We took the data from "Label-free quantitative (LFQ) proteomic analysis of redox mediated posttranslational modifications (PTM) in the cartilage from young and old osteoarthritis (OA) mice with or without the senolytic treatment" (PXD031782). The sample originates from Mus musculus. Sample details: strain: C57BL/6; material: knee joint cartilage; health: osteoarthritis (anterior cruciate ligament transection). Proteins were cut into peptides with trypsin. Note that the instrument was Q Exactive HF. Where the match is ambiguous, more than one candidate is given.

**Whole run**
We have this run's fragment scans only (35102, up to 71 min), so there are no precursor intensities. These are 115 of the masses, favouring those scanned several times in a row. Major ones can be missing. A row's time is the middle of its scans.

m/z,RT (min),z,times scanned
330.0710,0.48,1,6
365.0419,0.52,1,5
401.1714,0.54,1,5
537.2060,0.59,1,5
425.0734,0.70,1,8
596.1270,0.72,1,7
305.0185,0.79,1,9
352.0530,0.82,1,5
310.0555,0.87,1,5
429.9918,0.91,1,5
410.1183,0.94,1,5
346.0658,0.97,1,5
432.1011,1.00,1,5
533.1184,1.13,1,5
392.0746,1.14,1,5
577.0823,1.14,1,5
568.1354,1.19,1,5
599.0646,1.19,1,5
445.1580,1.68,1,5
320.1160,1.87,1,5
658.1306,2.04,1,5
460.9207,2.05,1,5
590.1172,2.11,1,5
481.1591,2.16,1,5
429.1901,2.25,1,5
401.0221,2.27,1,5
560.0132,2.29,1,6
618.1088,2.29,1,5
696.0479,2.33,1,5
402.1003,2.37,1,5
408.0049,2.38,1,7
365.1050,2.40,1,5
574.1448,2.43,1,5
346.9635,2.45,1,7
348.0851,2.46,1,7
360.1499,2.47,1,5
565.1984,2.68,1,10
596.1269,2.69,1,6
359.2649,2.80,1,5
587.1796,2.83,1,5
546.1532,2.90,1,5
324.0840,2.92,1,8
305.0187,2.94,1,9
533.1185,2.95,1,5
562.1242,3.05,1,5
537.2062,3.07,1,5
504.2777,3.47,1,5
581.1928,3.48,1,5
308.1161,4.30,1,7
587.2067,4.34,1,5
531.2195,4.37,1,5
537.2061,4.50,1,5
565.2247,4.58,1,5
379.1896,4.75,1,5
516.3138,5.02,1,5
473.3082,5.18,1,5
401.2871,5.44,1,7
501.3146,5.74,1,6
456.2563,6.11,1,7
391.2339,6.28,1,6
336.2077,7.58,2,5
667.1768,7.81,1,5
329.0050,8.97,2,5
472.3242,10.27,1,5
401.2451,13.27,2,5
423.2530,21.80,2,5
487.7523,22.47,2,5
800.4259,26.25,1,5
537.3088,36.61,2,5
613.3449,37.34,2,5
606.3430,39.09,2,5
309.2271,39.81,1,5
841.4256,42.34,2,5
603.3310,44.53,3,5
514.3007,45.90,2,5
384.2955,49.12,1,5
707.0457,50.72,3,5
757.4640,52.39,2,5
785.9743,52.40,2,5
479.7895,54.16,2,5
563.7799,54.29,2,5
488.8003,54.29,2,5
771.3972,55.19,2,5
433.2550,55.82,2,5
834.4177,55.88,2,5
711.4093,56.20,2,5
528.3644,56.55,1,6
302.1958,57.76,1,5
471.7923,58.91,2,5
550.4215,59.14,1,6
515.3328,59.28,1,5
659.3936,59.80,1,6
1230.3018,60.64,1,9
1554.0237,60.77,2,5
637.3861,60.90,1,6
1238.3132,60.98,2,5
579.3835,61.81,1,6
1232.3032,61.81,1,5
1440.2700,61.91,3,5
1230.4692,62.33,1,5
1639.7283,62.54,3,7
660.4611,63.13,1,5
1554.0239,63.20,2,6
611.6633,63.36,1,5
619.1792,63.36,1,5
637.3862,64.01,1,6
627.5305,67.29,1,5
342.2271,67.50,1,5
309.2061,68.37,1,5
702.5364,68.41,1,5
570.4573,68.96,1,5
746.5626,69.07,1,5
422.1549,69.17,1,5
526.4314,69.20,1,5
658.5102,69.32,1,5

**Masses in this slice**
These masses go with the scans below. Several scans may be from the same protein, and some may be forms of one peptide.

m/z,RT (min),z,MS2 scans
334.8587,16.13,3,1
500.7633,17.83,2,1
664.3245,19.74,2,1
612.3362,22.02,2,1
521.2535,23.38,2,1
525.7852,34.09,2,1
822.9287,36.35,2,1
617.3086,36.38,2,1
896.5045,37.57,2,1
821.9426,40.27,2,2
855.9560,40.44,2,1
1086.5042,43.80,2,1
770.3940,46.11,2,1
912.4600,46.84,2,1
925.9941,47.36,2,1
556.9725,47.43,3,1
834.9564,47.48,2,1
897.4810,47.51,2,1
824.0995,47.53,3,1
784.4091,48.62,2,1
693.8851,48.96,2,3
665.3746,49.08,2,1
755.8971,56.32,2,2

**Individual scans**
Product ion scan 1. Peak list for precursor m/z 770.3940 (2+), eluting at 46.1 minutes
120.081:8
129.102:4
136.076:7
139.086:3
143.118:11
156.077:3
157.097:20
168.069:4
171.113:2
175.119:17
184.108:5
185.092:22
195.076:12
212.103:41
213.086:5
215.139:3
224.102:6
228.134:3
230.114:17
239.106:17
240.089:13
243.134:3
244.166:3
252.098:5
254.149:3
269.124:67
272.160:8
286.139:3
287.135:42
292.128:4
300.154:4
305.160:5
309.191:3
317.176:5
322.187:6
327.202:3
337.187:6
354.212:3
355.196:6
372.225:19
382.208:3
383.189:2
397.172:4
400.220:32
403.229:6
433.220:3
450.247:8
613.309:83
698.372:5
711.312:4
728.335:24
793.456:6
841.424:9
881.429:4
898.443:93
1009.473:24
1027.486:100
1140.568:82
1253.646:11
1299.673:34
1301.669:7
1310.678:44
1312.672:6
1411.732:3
Top candidate: (+57.02)-ATGLIEGLDYQFR 85%
Protein: Titin (Ttn, A2ASS6)
Ions assigned: immonium F (120.081), immonium Y (136.076), int(GL-CO) (143.118), int(GL) (171.113), y1+ (175.119), b2-H2O+ (212.103), int(IE-CO) (215.139), b2+ (230.114), int(IE) (243.134), int(TGL-H2O) (254.149), b3-H2O+ (269.124), int(TGL) (272.160), int(GLD) (286.139), b3+ (287.135), int(YQ) (292.128), int(IEG) (300.154), y2-NH3+ (305.160), y2+ (322.187), a4+ (372.225), b4-H2O+ (382.208), b4+ (400.220), y3-NH3+ (433.220), y3+ (450.247), y4+ (613.309), y5-NH3+ (711.312), y5+ (728.335), y6+ (841.424), y7+ (898.443), y8-H2O+ (1009.473), y8+ (1027.486), y9+ (1140.568), y10+ (1253.646), y11+ (1310.678), y12+ (1411.732)

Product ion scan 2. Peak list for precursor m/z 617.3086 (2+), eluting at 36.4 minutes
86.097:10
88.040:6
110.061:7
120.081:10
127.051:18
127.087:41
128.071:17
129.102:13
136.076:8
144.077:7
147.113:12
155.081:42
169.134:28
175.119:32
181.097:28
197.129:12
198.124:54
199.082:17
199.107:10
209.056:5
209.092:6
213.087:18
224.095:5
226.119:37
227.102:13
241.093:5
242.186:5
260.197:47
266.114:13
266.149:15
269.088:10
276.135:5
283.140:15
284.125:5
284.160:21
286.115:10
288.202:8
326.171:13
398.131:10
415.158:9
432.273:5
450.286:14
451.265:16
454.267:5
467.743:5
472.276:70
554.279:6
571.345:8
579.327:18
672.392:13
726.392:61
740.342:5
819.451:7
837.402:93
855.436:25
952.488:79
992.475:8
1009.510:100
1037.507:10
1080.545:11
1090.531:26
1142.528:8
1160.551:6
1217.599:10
Top candidate: (+57.02)-NNEFTVPDLK 70%
Protein: Titin (Ttn, A2ASS6), if the peptide is right
Ions assigned: immonium L/I (86.097), immonium D (88.040), immonium F (120.081), y1-H2O+ (129.102), a1+ (144.077), y1+ (147.113), y2-H2O+ (242.186), y2+ (260.197), b2-NH3+ (269.088), b2+ (286.115), b3-NH3+ (398.131), b3+ (415.158), y4-H2O+ (454.267), y4+ (472.276), y5+ (571.345), y6+ (672.392)

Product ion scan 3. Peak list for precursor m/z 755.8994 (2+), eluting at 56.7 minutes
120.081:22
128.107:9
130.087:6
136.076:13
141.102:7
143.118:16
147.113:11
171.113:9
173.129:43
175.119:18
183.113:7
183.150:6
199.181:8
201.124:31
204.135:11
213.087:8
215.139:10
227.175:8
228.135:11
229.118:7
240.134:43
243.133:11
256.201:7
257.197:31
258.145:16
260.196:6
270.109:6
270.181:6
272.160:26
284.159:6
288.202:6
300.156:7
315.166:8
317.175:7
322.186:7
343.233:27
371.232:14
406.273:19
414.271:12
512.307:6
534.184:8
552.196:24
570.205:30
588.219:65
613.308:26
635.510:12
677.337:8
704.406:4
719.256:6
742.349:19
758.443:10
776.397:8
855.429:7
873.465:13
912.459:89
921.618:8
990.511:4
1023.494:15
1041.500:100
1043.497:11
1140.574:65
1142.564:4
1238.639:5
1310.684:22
Top candidate: VTGLVEGLEYQFR 99%
Protein: Titin (Ttn, A2ASS6)
Ions assigned: immonium F (120.081), immonium Y (136.076), int(GL-CO) (143.118), int(GL) (171.113), a2+ (173.129), y1+ (175.119), b2-H2O+ (183.113), b2+ (201.124), int(LE-CO) (215.139), int(VE) (229.118), b3-H2O+ (240.134), int(LE) (243.133), b3+ (258.145), int(GLV) (270.181), int(TGL) (272.160), int(EGL) (300.156), y2+ (322.186), a4+ (343.233), b4+ (371.232), y4+ (613.308), y5+ (742.349), y6+ (855.429), y7+ (912.459), y8-H2O+ (1023.494), y8+ (1041.500), y9+ (1140.574), y11+ (1310.684)

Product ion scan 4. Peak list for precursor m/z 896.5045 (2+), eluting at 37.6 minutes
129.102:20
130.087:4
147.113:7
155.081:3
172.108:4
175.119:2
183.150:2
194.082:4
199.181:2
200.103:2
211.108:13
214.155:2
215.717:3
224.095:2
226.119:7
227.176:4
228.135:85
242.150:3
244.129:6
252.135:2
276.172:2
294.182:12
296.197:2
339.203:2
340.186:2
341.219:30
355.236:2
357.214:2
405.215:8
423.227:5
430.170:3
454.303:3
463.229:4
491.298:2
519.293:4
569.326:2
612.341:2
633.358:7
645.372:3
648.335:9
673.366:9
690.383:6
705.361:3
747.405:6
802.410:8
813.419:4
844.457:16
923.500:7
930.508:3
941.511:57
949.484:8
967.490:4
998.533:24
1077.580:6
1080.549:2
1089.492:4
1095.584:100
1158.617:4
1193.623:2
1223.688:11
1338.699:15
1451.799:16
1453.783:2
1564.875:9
Top candidate: VQILDKPGPPGGPIEFK 99%
Protein: Titin (Ttn, A2ASS6)
Ions assigned: y1-H2O+ (129.102), y1-NH3+ (130.087), y1+ (147.113), int(PG) (155.081), int(IL-CO) (199.181), b2-NH3+ (211.108), int(QI-CO) (214.155), int(IL) (227.176), b2+ (228.135), int(QI) (242.150), int(DK) (244.129), int(PGP) (252.135), y2-H2O+ (276.172), y2+ (294.182), int(PIE) (340.186), b3+ (341.219), int(QIL) (355.236), int(LDK) (357.214), y3-H2O+ (405.215), y3+ (423.227), b4+ (454.303), int(PGPPGG) (463.229), int(PPGGPI) (519.293), b5+ (569.326), y12++ (612.341), y5+ (633.358), y6+ (690.383), y7+ (747.405), y8+ (844.457), y9-H2O+ (923.500), y9+ (941.511), y10+ (998.533), y11-H2O+ (1077.580), y11+ (1095.584), y12+ (1223.688), y13+ (1338.699), y14+ (1451.799), y15+ (1564.875)

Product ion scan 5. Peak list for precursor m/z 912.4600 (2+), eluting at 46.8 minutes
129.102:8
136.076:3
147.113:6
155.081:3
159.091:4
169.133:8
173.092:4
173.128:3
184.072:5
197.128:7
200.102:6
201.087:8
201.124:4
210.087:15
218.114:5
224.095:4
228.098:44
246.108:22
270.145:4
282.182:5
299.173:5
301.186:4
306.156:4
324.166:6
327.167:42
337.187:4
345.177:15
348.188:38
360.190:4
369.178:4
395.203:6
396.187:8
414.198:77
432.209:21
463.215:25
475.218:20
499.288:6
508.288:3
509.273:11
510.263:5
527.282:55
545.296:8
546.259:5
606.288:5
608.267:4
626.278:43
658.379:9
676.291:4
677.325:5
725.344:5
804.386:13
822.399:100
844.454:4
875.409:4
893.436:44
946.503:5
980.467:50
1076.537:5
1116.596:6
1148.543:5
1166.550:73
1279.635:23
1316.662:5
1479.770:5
Top candidate: (+57.02)-STVSLIWSAPVYDGGSK 75%
Protein: Titin (Ttn, A2ASS6), if the peptide is right
Ions assigned: y1-H2O+ (129.102), immonium Y (136.076), y1+ (147.113), immonium W (159.091), int(PV-CO) (169.133), int(TV-CO) (173.128), int(PV) (197.128), int(TV) (201.124), a2+ (218.114), b2-H2O+ (228.098), b2+ (246.108), b3-H2O+ (327.167), b3+ (345.177), y4+ (348.188), int(PVY) (360.190), b4-H2O+ (414.198), b4+ (432.209), y5+ (463.215), int(PVYD) (475.218), b5-H2O+ (527.282), b5+ (545.296), y6-H2O+ (608.267), y6+ (626.278), b6+ (658.379), y7+ (725.344), y8-H2O+ (804.386), y8+ (822.399), b7+ (844.454), y9+ (893.436), y10+ (980.467), y11-H2O+ (1148.543), y11+ (1166.550), y12+ (1279.635)

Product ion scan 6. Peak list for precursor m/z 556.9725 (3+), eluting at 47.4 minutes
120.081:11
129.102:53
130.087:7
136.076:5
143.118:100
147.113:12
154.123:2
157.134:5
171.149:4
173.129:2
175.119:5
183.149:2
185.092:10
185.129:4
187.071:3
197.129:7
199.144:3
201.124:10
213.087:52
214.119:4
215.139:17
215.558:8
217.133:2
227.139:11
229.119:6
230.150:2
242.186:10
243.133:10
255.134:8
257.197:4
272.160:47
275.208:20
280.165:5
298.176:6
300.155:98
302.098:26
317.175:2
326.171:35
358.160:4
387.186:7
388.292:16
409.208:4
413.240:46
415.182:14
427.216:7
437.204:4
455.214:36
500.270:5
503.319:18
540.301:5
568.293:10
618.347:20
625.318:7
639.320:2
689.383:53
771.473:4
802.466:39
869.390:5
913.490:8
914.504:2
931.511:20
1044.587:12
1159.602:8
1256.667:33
Top candidate: (+57.02)-LEIPDLELADDLKK 75%
Protein: Titin (Ttn, A2ASS6), if the peptide is right
Ions assigned: y1-H2O+ (129.102), y1-NH3+ (130.087), a1+ (143.118), y1+ (147.113), int(LA-CO) (157.134), int(PD-CO) (185.092), int(LA) (185.129), int(AD) (187.071), int(DL-CO) (201.124), int(PD) (213.087), int(EI-CO) (215.139), int(DL) (229.119), int(LK) (242.186), int(EI) (243.133), y2-H2O+ (257.197), a2+ (272.160), y2+ (275.208), b2+ (300.155), int(ADD) (302.098), int(IPD) (326.171), int(DLE) (358.160), y3+ (388.292), b3+ (413.240), int(LADD) (415.182), int(EIPD) (455.214), y13+++ (500.270), y4+ (503.319), int(PDLEL) (568.293), y5+ (618.347), b5+ (625.318), y6+ (689.383), y7+ (802.466), y8-H2O+ (913.490), y8+ (931.511), y9+ (1044.587), y11+ (1256.667)

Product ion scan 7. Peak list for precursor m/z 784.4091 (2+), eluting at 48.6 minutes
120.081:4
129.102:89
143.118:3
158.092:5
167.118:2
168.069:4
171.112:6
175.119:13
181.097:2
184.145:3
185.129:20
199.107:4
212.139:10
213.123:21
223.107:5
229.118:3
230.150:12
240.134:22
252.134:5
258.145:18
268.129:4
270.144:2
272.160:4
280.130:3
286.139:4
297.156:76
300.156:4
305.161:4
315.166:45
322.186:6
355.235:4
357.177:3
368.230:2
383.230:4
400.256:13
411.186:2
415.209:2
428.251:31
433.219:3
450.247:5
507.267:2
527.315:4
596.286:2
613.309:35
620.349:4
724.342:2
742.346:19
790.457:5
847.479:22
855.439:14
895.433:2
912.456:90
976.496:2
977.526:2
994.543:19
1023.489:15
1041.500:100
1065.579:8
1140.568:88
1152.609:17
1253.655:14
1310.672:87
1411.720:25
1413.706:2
Against scan 3, this peptide measures about 57.02 Da heavier. The peaks in common include that scan's y2+, y4+, y5+, y6+, y7+, y8+, y9+ and y11+. Moved by the same mass: scan 3's b2+ to 258.145, b3+ to 315.166, b4+ to 428.251.
Top candidate: (+57.02)-VTGLVEGLEYQFR 85%
Protein: Titin (Ttn, A2ASS6)
Ions assigned: immonium F (120.081), a1+ (129.102), int(GL-CO) (143.118), y1-NH3+ (158.092), int(GL) (171.112), y1+ (175.119), int(VE) (229.118), a2+ (230.150), b2-H2O+ (240.134), b2+ (258.145), int(VEG-H2O) (268.129), int(TGL) (272.160), int(VEG) (286.139), b3-H2O+ (297.156), int(EGL) (300.156), y2-NH3+ (305.161), b3+ (315.166), y2+ (322.186), a4+ (400.256), b4+ (428.251), y3-NH3+ (433.219), y3+ (450.247), b5+ (527.315), y4-NH3+ (596.286), y4+ (613.309), y5-H2O+ (724.342), y5+ (742.346), y6+ (855.439), y7-NH3+ (895.433), y7+ (912.456), y8-H2O+ (1023.489), y8+ (1041.500), y9+ (1140.568), y10+ (1253.655), y11+ (1310.672), y12+ (1411.720)

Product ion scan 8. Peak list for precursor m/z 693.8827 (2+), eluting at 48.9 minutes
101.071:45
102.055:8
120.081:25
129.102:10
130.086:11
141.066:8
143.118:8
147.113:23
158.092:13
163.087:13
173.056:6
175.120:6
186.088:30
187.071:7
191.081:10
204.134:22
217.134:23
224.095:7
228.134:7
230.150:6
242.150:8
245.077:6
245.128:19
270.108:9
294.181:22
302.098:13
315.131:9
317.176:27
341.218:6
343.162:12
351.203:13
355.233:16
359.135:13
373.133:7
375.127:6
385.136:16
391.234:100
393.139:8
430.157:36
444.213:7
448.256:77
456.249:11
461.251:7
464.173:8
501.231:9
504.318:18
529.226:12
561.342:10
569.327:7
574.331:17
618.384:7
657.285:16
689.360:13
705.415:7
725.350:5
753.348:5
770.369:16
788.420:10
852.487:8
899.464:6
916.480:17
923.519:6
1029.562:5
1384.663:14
Top candidate: (+57.02)-AGEDVQLLIPFK 75%
Protein: Titin (Ttn, A2ASS6), if the peptide is right
Ions assigned: a1+ (101.071), immonium E (102.055), immonium F (120.081), y1-H2O+ (129.102), y1-NH3+ (130.086), y1+ (147.113), a2+ (158.092), b2+ (186.088), int(GE) (187.071), int(PF-CO) (217.134), int(VQ) (228.134), int(QL) (242.150), int(ED) (245.077), int(PF) (245.128), y2+ (294.181), int(GED) (302.098), b3+ (315.131), int(VQL) (341.218), int(DVQ) (343.162), int(QLL) (355.233), y3+ (391.234), b4+ (430.157), int(DVQL) (456.249), a5+ (501.231), y4+ (504.318), b5+ (529.226), b6+ (657.285), b7-NH3+ (753.348), b7+ (770.369)

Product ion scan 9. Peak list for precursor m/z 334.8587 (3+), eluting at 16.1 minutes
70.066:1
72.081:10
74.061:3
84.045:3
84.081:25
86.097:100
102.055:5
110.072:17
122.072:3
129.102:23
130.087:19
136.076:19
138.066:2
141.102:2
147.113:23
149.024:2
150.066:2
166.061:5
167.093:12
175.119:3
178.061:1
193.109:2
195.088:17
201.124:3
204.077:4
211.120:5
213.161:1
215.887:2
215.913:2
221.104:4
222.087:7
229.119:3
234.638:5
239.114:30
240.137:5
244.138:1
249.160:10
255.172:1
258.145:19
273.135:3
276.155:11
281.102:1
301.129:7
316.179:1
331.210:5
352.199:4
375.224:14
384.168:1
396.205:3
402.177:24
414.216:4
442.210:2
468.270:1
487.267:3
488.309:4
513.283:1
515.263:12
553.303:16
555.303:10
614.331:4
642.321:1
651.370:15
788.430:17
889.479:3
Top candidate: ITHYIVEK 99%
Protein: Titin (Ttn, A2ASS6)
Ions assigned: immonium V (72.081), y1++ (74.061), immonium E-H2O (84.045), immonium K-NH3 (84.081), immonium L/I (86.097), immonium E (102.055), immonium H (110.072), y1-H2O+ (129.102), y1-NH3+ (130.087), immonium Y (136.076), y1+ (147.113), int(VE-CO) (201.124), int(TH-CO) (211.120), int(IV) (213.161), int(TH-H2O) (221.104), int(VE) (229.119), int(TH) (239.114), y2-H2O+ (258.145), int(HY-CO) (273.135), y2+ (276.155), int(HY) (301.129), b3+ (352.199), y3+ (375.224), int(THY-H2O) (384.168), int(THY) (402.177), int(HYI) (414.216), a4+ (487.267), y4+ (488.309), int(HYIV) (513.283), b4+ (515.263), y5+ (651.370), y6+ (788.430), y7+ (889.479)

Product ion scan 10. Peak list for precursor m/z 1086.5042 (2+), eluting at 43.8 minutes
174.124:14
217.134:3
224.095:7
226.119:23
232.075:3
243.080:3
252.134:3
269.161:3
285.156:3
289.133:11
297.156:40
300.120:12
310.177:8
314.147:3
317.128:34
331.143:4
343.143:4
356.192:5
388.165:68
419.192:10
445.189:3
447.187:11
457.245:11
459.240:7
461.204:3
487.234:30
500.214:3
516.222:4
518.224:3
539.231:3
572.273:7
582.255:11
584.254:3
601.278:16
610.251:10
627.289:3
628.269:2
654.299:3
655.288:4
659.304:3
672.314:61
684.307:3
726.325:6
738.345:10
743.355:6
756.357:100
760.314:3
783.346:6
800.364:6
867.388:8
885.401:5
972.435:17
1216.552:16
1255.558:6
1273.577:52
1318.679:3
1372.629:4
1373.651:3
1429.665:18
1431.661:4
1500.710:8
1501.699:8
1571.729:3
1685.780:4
Top candidate: (+57.02)-VC(+57.02)AVNAAGVGPFSEPSDFYK 85%
Protein: Titin (Ttn, A2ASS6)
Ions assigned: int(C(+57.02)A) (232.075), int(AVN) (285.156), a2+ (289.133), int(PSD) (300.120), y2+ (310.177), int(NAAG) (314.147), b2+ (317.128), int(C(+57.02)AV) (331.143), int(AVNA) (356.192), b3+ (388.165), int(C(+57.02)AVN) (445.189), int(PSDF) (447.187), y3+ (457.245), a4+ (459.240), int(PFSE) (461.204), b4+ (487.234), y4+ (572.273), b5-NH3+ (584.254), b5+ (601.278), int(PSDFY) (610.251), b6-H2O+ (654.299), b6-NH3+ (655.288), y5+ (659.304), b6+ (672.314), b7-NH3+ (726.325), y6-H2O+ (738.345), b7+ (743.355), y6+ (756.357), b8-NH3+ (783.346), y7-H2O+ (867.388), y7+ (885.401), y8+ (972.435), y10+ (1216.552), y11-H2O+ (1255.558), y11+ (1273.577), y13+ (1429.665), y14+ (1500.710), y15+ (1571.729), y16+ (1685.780)

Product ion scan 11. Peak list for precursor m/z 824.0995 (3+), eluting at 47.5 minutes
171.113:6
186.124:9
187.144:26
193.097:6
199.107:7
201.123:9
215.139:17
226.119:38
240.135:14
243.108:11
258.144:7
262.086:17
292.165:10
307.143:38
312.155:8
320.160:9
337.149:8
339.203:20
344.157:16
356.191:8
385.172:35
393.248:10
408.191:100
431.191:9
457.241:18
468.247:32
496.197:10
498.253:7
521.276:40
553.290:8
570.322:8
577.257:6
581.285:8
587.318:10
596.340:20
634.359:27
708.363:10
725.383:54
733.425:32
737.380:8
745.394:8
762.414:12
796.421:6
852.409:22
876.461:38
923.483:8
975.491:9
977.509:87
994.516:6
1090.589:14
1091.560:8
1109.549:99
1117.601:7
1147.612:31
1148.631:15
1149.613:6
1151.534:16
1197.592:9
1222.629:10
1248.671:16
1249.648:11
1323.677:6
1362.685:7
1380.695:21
Top candidate: KEPQIEPTADLTGITNQLITC(+57.02)K 99%
Protein: Titin (Ttn, A2ASS6)
Ions assigned: int(GI) (171.113), int(LT-CO) (187.144), int(PT) (199.107), int(LT) (215.139), int(PQ) (226.119), b2-H2O+ (240.135), int(NQ) (243.108), b2+ (258.144), int(TC(+57.02)) (262.086), y2+ (307.143), int(PQI) (339.203), int(TNQ) (344.157), int(NQL) (356.191), int(PTAD) (385.172), y3+ (408.191), int(ITNQ) (457.241), int(EPQI) (468.247), int(PTADL) (498.253), y4+ (521.276), b5+ (596.340), y5+ (634.359), b6-NH3+ (708.363), b6+ (725.383), y6-NH3+ (745.394), y6+ (762.414), y7+ (876.461), b8+ (923.483), y8+ (977.509), b9+ (994.516), y9+ (1090.589), b10+ (1109.549), y10+ (1147.612), b11+ (1222.629), y11+ (1248.671), b12+ (1323.677), b13-H2O+ (1362.685), b13+ (1380.695)

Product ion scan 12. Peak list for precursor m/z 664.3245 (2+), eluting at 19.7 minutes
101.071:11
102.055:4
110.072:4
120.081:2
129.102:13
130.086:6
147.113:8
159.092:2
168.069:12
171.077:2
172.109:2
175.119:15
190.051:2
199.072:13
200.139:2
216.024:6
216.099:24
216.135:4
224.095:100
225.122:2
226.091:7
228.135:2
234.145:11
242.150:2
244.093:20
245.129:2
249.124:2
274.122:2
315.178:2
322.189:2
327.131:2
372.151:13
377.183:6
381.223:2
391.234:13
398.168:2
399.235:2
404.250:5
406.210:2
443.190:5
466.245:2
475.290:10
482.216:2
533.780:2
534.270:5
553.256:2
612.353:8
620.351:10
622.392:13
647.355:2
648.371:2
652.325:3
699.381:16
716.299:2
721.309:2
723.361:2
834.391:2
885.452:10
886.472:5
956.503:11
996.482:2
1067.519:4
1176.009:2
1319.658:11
Top candidate: (+57.02)-GEQAWSHAGISK 70%
Protein: Titin (Ttn, A2ASS6), if the peptide is right
Ions assigned: immonium Q (101.071), immonium E (102.055), immonium H (110.072), y1-H2O+ (129.102), y1-NH3+ (130.086), y1+ (147.113), immonium W (159.092), a2+ (216.099), y2-H2O+ (216.135), y2+ (234.145), int(AGI) (242.150), b2+ (244.093), b3+ (372.151), y4+ (404.250), b4+ (443.190), y5+ (475.290), b9-H2O++ (482.216), y10-H2O++ (533.780), y10-NH3++ (534.270), y6+ (612.353), y7+ (699.381), b6+ (716.299), y8+ (885.452), y9+ (956.503), y10-NH3+ (1067.519)

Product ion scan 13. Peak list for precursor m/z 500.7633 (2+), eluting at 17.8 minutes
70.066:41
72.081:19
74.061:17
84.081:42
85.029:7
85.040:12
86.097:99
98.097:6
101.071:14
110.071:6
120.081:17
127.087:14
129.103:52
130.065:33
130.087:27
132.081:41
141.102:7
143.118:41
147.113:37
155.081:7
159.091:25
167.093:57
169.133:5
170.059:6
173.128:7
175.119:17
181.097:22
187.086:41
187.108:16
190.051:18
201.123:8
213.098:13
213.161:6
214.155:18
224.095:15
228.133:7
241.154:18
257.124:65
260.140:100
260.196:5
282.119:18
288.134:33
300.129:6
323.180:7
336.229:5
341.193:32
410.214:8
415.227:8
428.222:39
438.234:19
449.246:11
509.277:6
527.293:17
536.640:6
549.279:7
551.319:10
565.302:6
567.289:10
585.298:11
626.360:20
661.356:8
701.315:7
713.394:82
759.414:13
Top candidate: TWSVVSH(+57.02)K 90%
Protein: Titin (Ttn, A2ASS6)
Ions assigned: immonium V (72.081), a1+ (74.061), immonium K-NH3 (84.081), immonium H (110.071), y1-H2O+ (129.103), y1-NH3+ (130.087), y1+ (147.113), immonium W (159.091), a2+ (260.140), b2+ (288.134), y2-H2O+ (323.180), y2+ (341.193), y3-H2O+ (410.214), y3+ (428.222), y4-H2O+ (509.277), y4+ (527.293), y5+ (626.360), y6+ (713.394)

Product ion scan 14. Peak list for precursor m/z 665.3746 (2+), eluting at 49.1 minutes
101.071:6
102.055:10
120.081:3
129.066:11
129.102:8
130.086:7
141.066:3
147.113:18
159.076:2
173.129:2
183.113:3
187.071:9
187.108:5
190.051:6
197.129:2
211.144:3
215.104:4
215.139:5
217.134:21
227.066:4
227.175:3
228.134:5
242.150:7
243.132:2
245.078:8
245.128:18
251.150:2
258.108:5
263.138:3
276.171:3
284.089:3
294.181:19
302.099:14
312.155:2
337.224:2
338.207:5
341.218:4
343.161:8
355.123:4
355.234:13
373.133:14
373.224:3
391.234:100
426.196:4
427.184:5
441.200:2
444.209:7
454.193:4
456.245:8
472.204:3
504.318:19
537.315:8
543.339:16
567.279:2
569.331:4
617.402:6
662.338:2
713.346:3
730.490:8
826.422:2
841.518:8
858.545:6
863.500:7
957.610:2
Top candidate: AGEDVQLLIPFK 99%
Protein: Titin (Ttn, A2ASS6)
Ions assigned: a2+ (101.071), immonium E (102.055), immonium F (120.081), b2+ (129.066), y1-H2O+ (129.102), y1-NH3+ (130.086), y1+ (147.113), int(GE-CO) (159.076), int(GE) (187.071), int(DV-CO) (187.108), int(IP) (211.144), int(DV) (215.104), int(PF-CO) (217.134), int(ED-H2O) (227.066), int(LL) (227.175), int(VQ) (228.134), int(QL) (242.150), int(ED) (245.078), int(PF) (245.128), b3+ (258.108), y2-H2O+ (276.171), int(GED-H2O) (284.089), y2+ (294.181), int(GED) (302.099), int(VQL) (341.218), int(DVQ) (343.161), b4-H2O+ (355.123), int(QLL) (355.234), b4+ (373.133), y3-H2O+ (373.224), y3+ (391.234), a5+ (444.209), b5-H2O+ (454.193), int(DVQL) (456.245), b5+ (472.204), y4+ (504.318), y5+ (617.402), b7+ (713.346), y6+ (730.490), y7-NH3+ (841.518), y7+ (858.545), y8+ (957.610)

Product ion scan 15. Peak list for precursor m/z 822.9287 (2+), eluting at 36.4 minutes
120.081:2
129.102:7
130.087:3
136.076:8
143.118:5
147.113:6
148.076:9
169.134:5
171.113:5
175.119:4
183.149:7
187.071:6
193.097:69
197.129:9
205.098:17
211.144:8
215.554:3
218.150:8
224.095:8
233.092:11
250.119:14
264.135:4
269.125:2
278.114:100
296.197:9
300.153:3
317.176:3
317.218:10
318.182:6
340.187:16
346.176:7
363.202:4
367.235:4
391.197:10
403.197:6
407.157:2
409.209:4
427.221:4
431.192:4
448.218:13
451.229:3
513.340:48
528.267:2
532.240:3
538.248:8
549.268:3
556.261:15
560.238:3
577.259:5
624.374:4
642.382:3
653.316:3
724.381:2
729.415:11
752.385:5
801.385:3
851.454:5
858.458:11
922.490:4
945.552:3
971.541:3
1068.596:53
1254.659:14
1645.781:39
Top candidate: (+57.02)-YGIGEPLESEPVVAK 70%
Protein: Titin (Ttn, A2ASS6), if the peptide is right
Ions assigned: y1-H2O+ (129.102), y1-NH3+ (130.087), immonium Y (136.076), int(GI-CO) (143.118), y1+ (147.113), int(PV-CO) (169.134), int(GI) (171.113), int(PL-CO) (183.149), int(GE) (187.071), a1+ (193.097), int(PV) (197.129), int(PL) (211.144), y2+ (218.150), a2+ (250.119), b2+ (278.114), int(PVV) (296.197), int(IGE) (300.153), y3+ (317.218), int(EPL) (340.187), a3+ (363.202), int(PVVA) (367.235), b3+ (391.197), int(PLES) (427.221), b4+ (448.218), y5+ (513.340), a5+ (549.268), int(PLESE) (556.261), b5+ (577.259), y6-H2O+ (624.374), y6+ (642.382), int(PLESEP) (653.316), y7+ (729.415), y8+ (858.458), y9+ (971.541), y10+ (1068.596), y12+ (1254.659)

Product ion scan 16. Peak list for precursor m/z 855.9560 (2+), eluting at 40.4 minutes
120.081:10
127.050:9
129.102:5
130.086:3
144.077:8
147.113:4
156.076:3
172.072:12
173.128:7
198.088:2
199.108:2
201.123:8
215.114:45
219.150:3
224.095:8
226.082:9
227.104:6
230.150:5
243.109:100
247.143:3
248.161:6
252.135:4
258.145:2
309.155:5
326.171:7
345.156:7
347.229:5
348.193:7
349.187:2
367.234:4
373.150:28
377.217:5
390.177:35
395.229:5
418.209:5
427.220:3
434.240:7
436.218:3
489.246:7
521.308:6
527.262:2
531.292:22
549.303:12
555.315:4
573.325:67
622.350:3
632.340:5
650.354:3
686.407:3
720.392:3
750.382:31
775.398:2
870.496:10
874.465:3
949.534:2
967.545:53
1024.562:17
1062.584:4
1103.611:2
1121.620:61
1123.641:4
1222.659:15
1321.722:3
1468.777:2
Top candidate: (+57.02)-NAFVTPGPPSIPEVTK 85%
Protein: Titin (Ttn, A2ASS6)
Ions assigned: immonium F (120.081), y1-H2O+ (129.102), y1-NH3+ (130.086), a1+ (144.077), y1+ (147.113), b1+ (172.072), int(VT-CO) (173.128), int(TP) (199.108), int(VT) (201.123), a2+ (215.114), int(FV-CO) (219.150), b2-NH3+ (226.082), int(PE) (227.104), y2-H2O+ (230.150), b2+ (243.109), int(FV) (247.143), y2+ (248.161), int(PGP) (252.135), int(PEV) (326.171), y3+ (347.229), int(FVT) (348.193), int(PGPP) (349.187), b3-NH3+ (373.150), b3+ (390.177), int(PPSI) (395.229), int(SIPE) (427.220), int(PGPPS) (436.218), b4+ (489.246), int(PGPPSI) (549.303), y5-H2O+ (555.315), y5+ (573.325), y6+ (686.407), y8+ (870.496), y9-H2O+ (949.534), y9+ (967.545), y10+ (1024.562), y11-H2O+ (1103.611), y11+ (1121.620), y12+ (1222.659), y13+ (1321.722)

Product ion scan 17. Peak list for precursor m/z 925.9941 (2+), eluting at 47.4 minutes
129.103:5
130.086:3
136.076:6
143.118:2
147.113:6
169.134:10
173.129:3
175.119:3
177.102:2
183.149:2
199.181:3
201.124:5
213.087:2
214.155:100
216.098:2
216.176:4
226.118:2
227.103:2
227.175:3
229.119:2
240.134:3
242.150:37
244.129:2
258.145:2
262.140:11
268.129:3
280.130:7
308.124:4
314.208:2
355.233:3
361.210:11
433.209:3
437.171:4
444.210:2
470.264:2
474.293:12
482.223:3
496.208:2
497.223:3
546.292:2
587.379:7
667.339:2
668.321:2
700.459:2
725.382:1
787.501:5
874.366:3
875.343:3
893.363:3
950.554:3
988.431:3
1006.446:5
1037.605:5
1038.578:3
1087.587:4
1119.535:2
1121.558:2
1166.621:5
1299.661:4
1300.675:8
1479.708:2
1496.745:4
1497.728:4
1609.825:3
Top candidate: (+57.02)-AIIDNTESYSLLIVDK 70%
Protein: Titin (Ttn, A2ASS6), if the peptide is right
Ions assigned: y1-H2O+ (129.103), y1-NH3+ (130.086), immonium Y (136.076), y1+ (147.113), int(SL-CO) (173.129), int(II-CO) (199.181), int(SL) (201.124), a2+ (214.155), int(NT) (216.098), int(II) (227.175), int(ID) (229.119), b2+ (242.150), y2-H2O+ (244.129), y2+ (262.140), int(SLL) (314.208), b3+ (355.233), y3+ (361.210), int(IDNT) (444.210), b4+ (470.264), y4+ (474.293), y5+ (587.379), b6-H2O+ (667.339), b6-NH3+ (668.321), y6+ (700.459), y7+ (787.501), y8+ (950.554), y9+ (1037.605), y10+ (1166.621), y13-NH3+ (1479.708), y13+ (1496.745), y14+ (1609.825)

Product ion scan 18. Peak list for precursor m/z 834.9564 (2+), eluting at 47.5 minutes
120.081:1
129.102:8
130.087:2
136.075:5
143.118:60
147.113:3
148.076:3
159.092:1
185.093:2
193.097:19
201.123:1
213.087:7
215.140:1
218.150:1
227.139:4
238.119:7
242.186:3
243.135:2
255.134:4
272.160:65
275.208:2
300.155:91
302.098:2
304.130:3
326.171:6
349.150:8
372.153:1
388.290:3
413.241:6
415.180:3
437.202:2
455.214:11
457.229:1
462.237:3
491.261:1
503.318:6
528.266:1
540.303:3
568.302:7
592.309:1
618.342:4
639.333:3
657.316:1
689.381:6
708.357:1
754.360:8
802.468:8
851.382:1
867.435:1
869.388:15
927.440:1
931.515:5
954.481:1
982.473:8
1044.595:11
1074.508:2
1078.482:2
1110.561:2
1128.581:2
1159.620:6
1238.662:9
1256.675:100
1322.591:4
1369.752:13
Top candidate: (+57.02)-LEIPDLELADDLKK 65%; LE(+57.02)IPDLELADDLKK 10%
Protein: Titin (Ttn, A2ASS6), if the peptide is right
Ions assigned (top candidate): y1-H2O+ (129.102), y1-NH3+ (130.087), a1+ (143.118), y1+ (147.113), int(PD-CO) (185.093), int(PD) (213.087), int(EI-CO) (215.140), int(LK) (242.186), int(EI) (243.135), a2+ (272.160), y2+ (275.208), b2+ (300.155), int(ADD) (302.098), int(IPD) (326.171), y3+ (388.290), b3+ (413.241), int(LADD) (415.180), int(EIPD) (455.214), y4+ (503.318), int(PDLEL) (568.302), y5+ (618.342), int(PDLELA) (639.333), y6+ (689.381), y7+ (802.468), y8+ (931.515), y9+ (1044.595), y10+ (1159.620), y11-H2O+ (1238.662), y11+ (1256.675), y12+ (1369.752)

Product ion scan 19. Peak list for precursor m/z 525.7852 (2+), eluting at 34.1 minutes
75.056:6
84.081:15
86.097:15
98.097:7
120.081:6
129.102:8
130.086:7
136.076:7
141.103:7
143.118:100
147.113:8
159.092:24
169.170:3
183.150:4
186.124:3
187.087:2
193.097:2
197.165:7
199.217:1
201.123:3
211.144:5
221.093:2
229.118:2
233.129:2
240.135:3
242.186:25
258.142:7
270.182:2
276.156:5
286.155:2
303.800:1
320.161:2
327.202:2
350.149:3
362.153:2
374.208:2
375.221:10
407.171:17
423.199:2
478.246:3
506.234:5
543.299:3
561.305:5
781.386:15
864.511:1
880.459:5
Top candidate: (+57.02)-IVGYWVEK 90%
Protein: Titin (Ttn, A2ASS6)
Ions assigned: immonium K-NH3 (84.081), immonium L/I (86.097), y1-H2O+ (129.102), y1-NH3+ (130.086), immonium Y (136.076), a1+ (143.118), y1+ (147.113), immonium W (159.092), int(GY-CO) (193.097), int(VE-CO) (201.123), int(GY) (221.093), int(VE) (229.118), a2+ (242.186), y2-H2O+ (258.142), b2+ (270.182), y2+ (276.156), int(WV) (286.155), int(VGY) (320.161), b3+ (327.202), int(YW) (350.149), y3+ (375.221), int(GYW) (407.171), y4-H2O+ (543.299), y4+ (561.305), y6+ (781.386), y7+ (880.459)

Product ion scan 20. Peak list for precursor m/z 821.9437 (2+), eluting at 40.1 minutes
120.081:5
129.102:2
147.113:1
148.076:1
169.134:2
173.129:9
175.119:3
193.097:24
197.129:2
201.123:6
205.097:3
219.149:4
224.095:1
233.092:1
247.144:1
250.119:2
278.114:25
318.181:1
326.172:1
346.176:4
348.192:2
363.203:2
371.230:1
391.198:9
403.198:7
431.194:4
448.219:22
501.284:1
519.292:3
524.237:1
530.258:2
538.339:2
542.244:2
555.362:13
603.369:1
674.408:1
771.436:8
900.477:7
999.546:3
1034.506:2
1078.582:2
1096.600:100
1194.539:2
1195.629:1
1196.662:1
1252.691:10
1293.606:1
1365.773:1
Top candidate: (+57.02)-YGLGVPVESEPIVAR 70%
Protein: Titin (Ttn, A2ASS6), if the peptide is right
Ions assigned: int(VP-CO) (169.134), y1+ (175.119), a1+ (193.097), int(VP) (197.129), a2+ (250.119), b2+ (278.114), int(PVE) (326.172), a3+ (363.203), b3+ (391.198), b4+ (448.219), y5-NH3+ (538.339), int(PVESE) (542.244), y5+ (555.362), y7+ (771.436), y8+ (900.477), y9+ (999.546), y10-H2O+ (1078.582), y10+ (1096.600), y12+ (1252.691), y13+ (1365.773)

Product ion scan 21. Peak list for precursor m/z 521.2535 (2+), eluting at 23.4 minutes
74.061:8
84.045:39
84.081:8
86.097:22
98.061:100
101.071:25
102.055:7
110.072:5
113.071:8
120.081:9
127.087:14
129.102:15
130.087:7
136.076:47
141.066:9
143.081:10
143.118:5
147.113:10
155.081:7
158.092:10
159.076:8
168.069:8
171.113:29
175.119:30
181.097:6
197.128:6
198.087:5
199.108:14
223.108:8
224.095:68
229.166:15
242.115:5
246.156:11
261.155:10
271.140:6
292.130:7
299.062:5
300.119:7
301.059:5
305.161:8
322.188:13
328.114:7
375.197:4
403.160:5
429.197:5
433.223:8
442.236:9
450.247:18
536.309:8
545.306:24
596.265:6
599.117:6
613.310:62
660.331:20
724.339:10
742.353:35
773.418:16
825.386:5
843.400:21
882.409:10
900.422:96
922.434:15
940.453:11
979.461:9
Compared with scan 3, the neutral mass is about 469.29 Da lighter. Shared peaks include that scan's y1+, y2+, y4+ and y5+.
Top candidate: EGLEYQFR 99%
Protein: Titin (Ttn, A2ASS6)
Ions assigned: immonium E-H2O (84.045), immonium L/I (86.097), immonium Q (101.071), a1+ (102.055), immonium F (120.081), immonium Y (136.076), y1-NH3+ (158.092), a2+ (159.076), y1+ (175.119), y2-NH3+ (305.161), y2+ (322.188), b4+ (429.197), y3-NH3+ (433.223), y3+ (450.247), y4+ (613.310), y5-H2O+ (724.339), y5+ (742.353)

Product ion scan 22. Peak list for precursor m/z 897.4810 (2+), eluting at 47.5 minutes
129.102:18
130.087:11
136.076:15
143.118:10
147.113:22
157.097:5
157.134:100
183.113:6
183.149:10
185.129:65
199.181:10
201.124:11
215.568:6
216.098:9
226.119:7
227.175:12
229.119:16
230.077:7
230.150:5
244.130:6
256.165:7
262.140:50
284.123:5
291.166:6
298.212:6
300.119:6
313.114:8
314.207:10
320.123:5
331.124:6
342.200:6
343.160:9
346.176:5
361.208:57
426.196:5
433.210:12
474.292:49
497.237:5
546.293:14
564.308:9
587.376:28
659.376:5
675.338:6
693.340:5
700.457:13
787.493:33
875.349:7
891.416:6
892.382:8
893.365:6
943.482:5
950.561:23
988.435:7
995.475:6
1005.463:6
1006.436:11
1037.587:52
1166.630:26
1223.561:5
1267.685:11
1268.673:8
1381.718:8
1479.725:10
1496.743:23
Top candidate: AIIDNTESYSLLIVDK 99%
Protein: Titin (Ttn, A2ASS6)
Ions assigned: y1-H2O+ (129.102), y1-NH3+ (130.087), immonium Y (136.076), y1+ (147.113), a2+ (157.134), int(SL-H2O) (183.113), b2+ (185.129), int(II-CO) (199.181), int(SL) (201.124), int(NT) (216.098), int(II) (227.175), int(ID) (229.119), int(DN) (230.077), y2-H2O+ (244.130), y2+ (262.140), b3+ (298.212), int(DNT-H2O) (313.114), int(SLL) (314.207), int(DNT) (331.124), int(IID) (342.200), int(IDN) (343.160), y3+ (361.208), y4+ (474.292), y5+ (587.376), y6+ (700.457), y7+ (787.493), y8+ (950.561), y9+ (1037.587), y10+ (1166.630), y11+ (1267.685), y12+ (1381.718), y13-NH3+ (1479.725), y13+ (1496.743)

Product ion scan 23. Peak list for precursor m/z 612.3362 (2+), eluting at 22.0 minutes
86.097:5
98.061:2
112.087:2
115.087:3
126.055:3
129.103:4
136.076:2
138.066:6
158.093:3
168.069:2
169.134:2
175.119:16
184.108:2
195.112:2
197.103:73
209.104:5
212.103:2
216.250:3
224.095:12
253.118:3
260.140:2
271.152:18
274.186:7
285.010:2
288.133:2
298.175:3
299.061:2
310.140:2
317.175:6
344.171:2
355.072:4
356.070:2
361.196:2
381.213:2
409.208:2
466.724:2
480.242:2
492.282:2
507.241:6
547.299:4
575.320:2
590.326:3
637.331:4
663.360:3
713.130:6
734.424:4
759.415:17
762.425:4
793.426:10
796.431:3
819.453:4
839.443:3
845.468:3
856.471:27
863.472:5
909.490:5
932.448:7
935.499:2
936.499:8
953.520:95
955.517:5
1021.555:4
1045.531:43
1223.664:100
Top candidate: (+57.02)-GRPPPTVTWR 70%
Protein: Titin (Ttn, A2ASS6), if the peptide is right
Ions assigned: immonium R-NH3 (112.087), y1-NH3+ (158.093), y1+ (175.119), b2+ (271.152), int(PTV) (298.175), y2-NH3+ (344.171), y2+ (361.196), int(PPPTV) (492.282), b6+ (663.360), y6+ (759.415), b7+ (762.425), y7-NH3+ (839.443), b8-H2O+ (845.468), y7+ (856.471), b8+ (863.472), y8-NH3+ (936.499), y8+ (953.520), prec+ (1223.664)

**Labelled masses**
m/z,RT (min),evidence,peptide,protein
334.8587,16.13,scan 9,ITHYIVEK,Ttn
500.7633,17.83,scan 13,TWSVVSH(+57.02)K,Ttn
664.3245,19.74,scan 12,(+57.02)-GEQAWSHAGISK (uncertain),"Ttn, if the peptide is right"
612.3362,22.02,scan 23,(+57.02)-GRPPPTVTWR (uncertain),"Ttn, if the peptide is right"
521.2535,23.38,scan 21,EGLEYQFR,Ttn
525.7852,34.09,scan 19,(+57.02)-IVGYWVEK,Ttn
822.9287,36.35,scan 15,(+57.02)-YGIGEPLESEPVVAK (uncertain),"Ttn, if the peptide is right"
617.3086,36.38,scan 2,(+57.02)-NNEFTVPDLK (uncertain),"Ttn, if the peptide is right"
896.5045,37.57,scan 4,VQILDKPGPPGGPIEFK,Ttn
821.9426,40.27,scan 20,(+57.02)-YGLGVPVESEPIVAR (uncertain),"Ttn, if the peptide is right"
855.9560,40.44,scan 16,(+57.02)-NAFVTPGPPSIPEVTK,Ttn
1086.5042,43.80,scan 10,(+57.02)-VC(+57.02)AVNAAGVGPFSEPSDFYK,Ttn
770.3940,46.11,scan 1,(+57.02)-ATGLIEGLDYQFR,Ttn
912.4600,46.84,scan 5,(+57.02)-STVSLIWSAPVYDGGSK (uncertain),"Ttn, if the peptide is right"
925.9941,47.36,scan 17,(+57.02)-AIIDNTESYSLLIVDK (uncertain),"Ttn, if the peptide is right"
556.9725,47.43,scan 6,(+57.02)-LEIPDLELADDLKK (uncertain),"Ttn, if the peptide is right"
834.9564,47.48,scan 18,(+57.02)-LEIPDLELADDLKK (uncertain),"Ttn, if the peptide is right"
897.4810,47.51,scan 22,AIIDNTESYSLLIVDK,Ttn
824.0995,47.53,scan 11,KEPQIEPTADLTGITNQLITC(+57.02)K,Ttn
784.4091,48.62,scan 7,(+57.02)-VTGLVEGLEYQFR,Ttn
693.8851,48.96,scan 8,(+57.02)-AGEDVQLLIPFK (uncertain),"Ttn, if the peptide is right"
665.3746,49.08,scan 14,AGEDVQLLIPFK,Ttn
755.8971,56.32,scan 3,VTGLVEGLEYQFR,Ttn

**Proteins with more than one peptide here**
- Scans 1, 3, 4, 7, 9, 10, 11, 13, 14, 16, 19, 21 and 22: 12 peptides of Titin (Ttn, A2ASS6). These scans cover residues 28749-28765, 28787-28794, 28850-28865, 28929-28948, 29074-29085, 29200-29207, 29607-29619, 30428-30449, 30661-30668, 30691-30703 and 31280-31295 of its 35213 residues. Scans 2, 5, 6, 8, 12, 15, 17, 18, 20 and 23 may belong here too.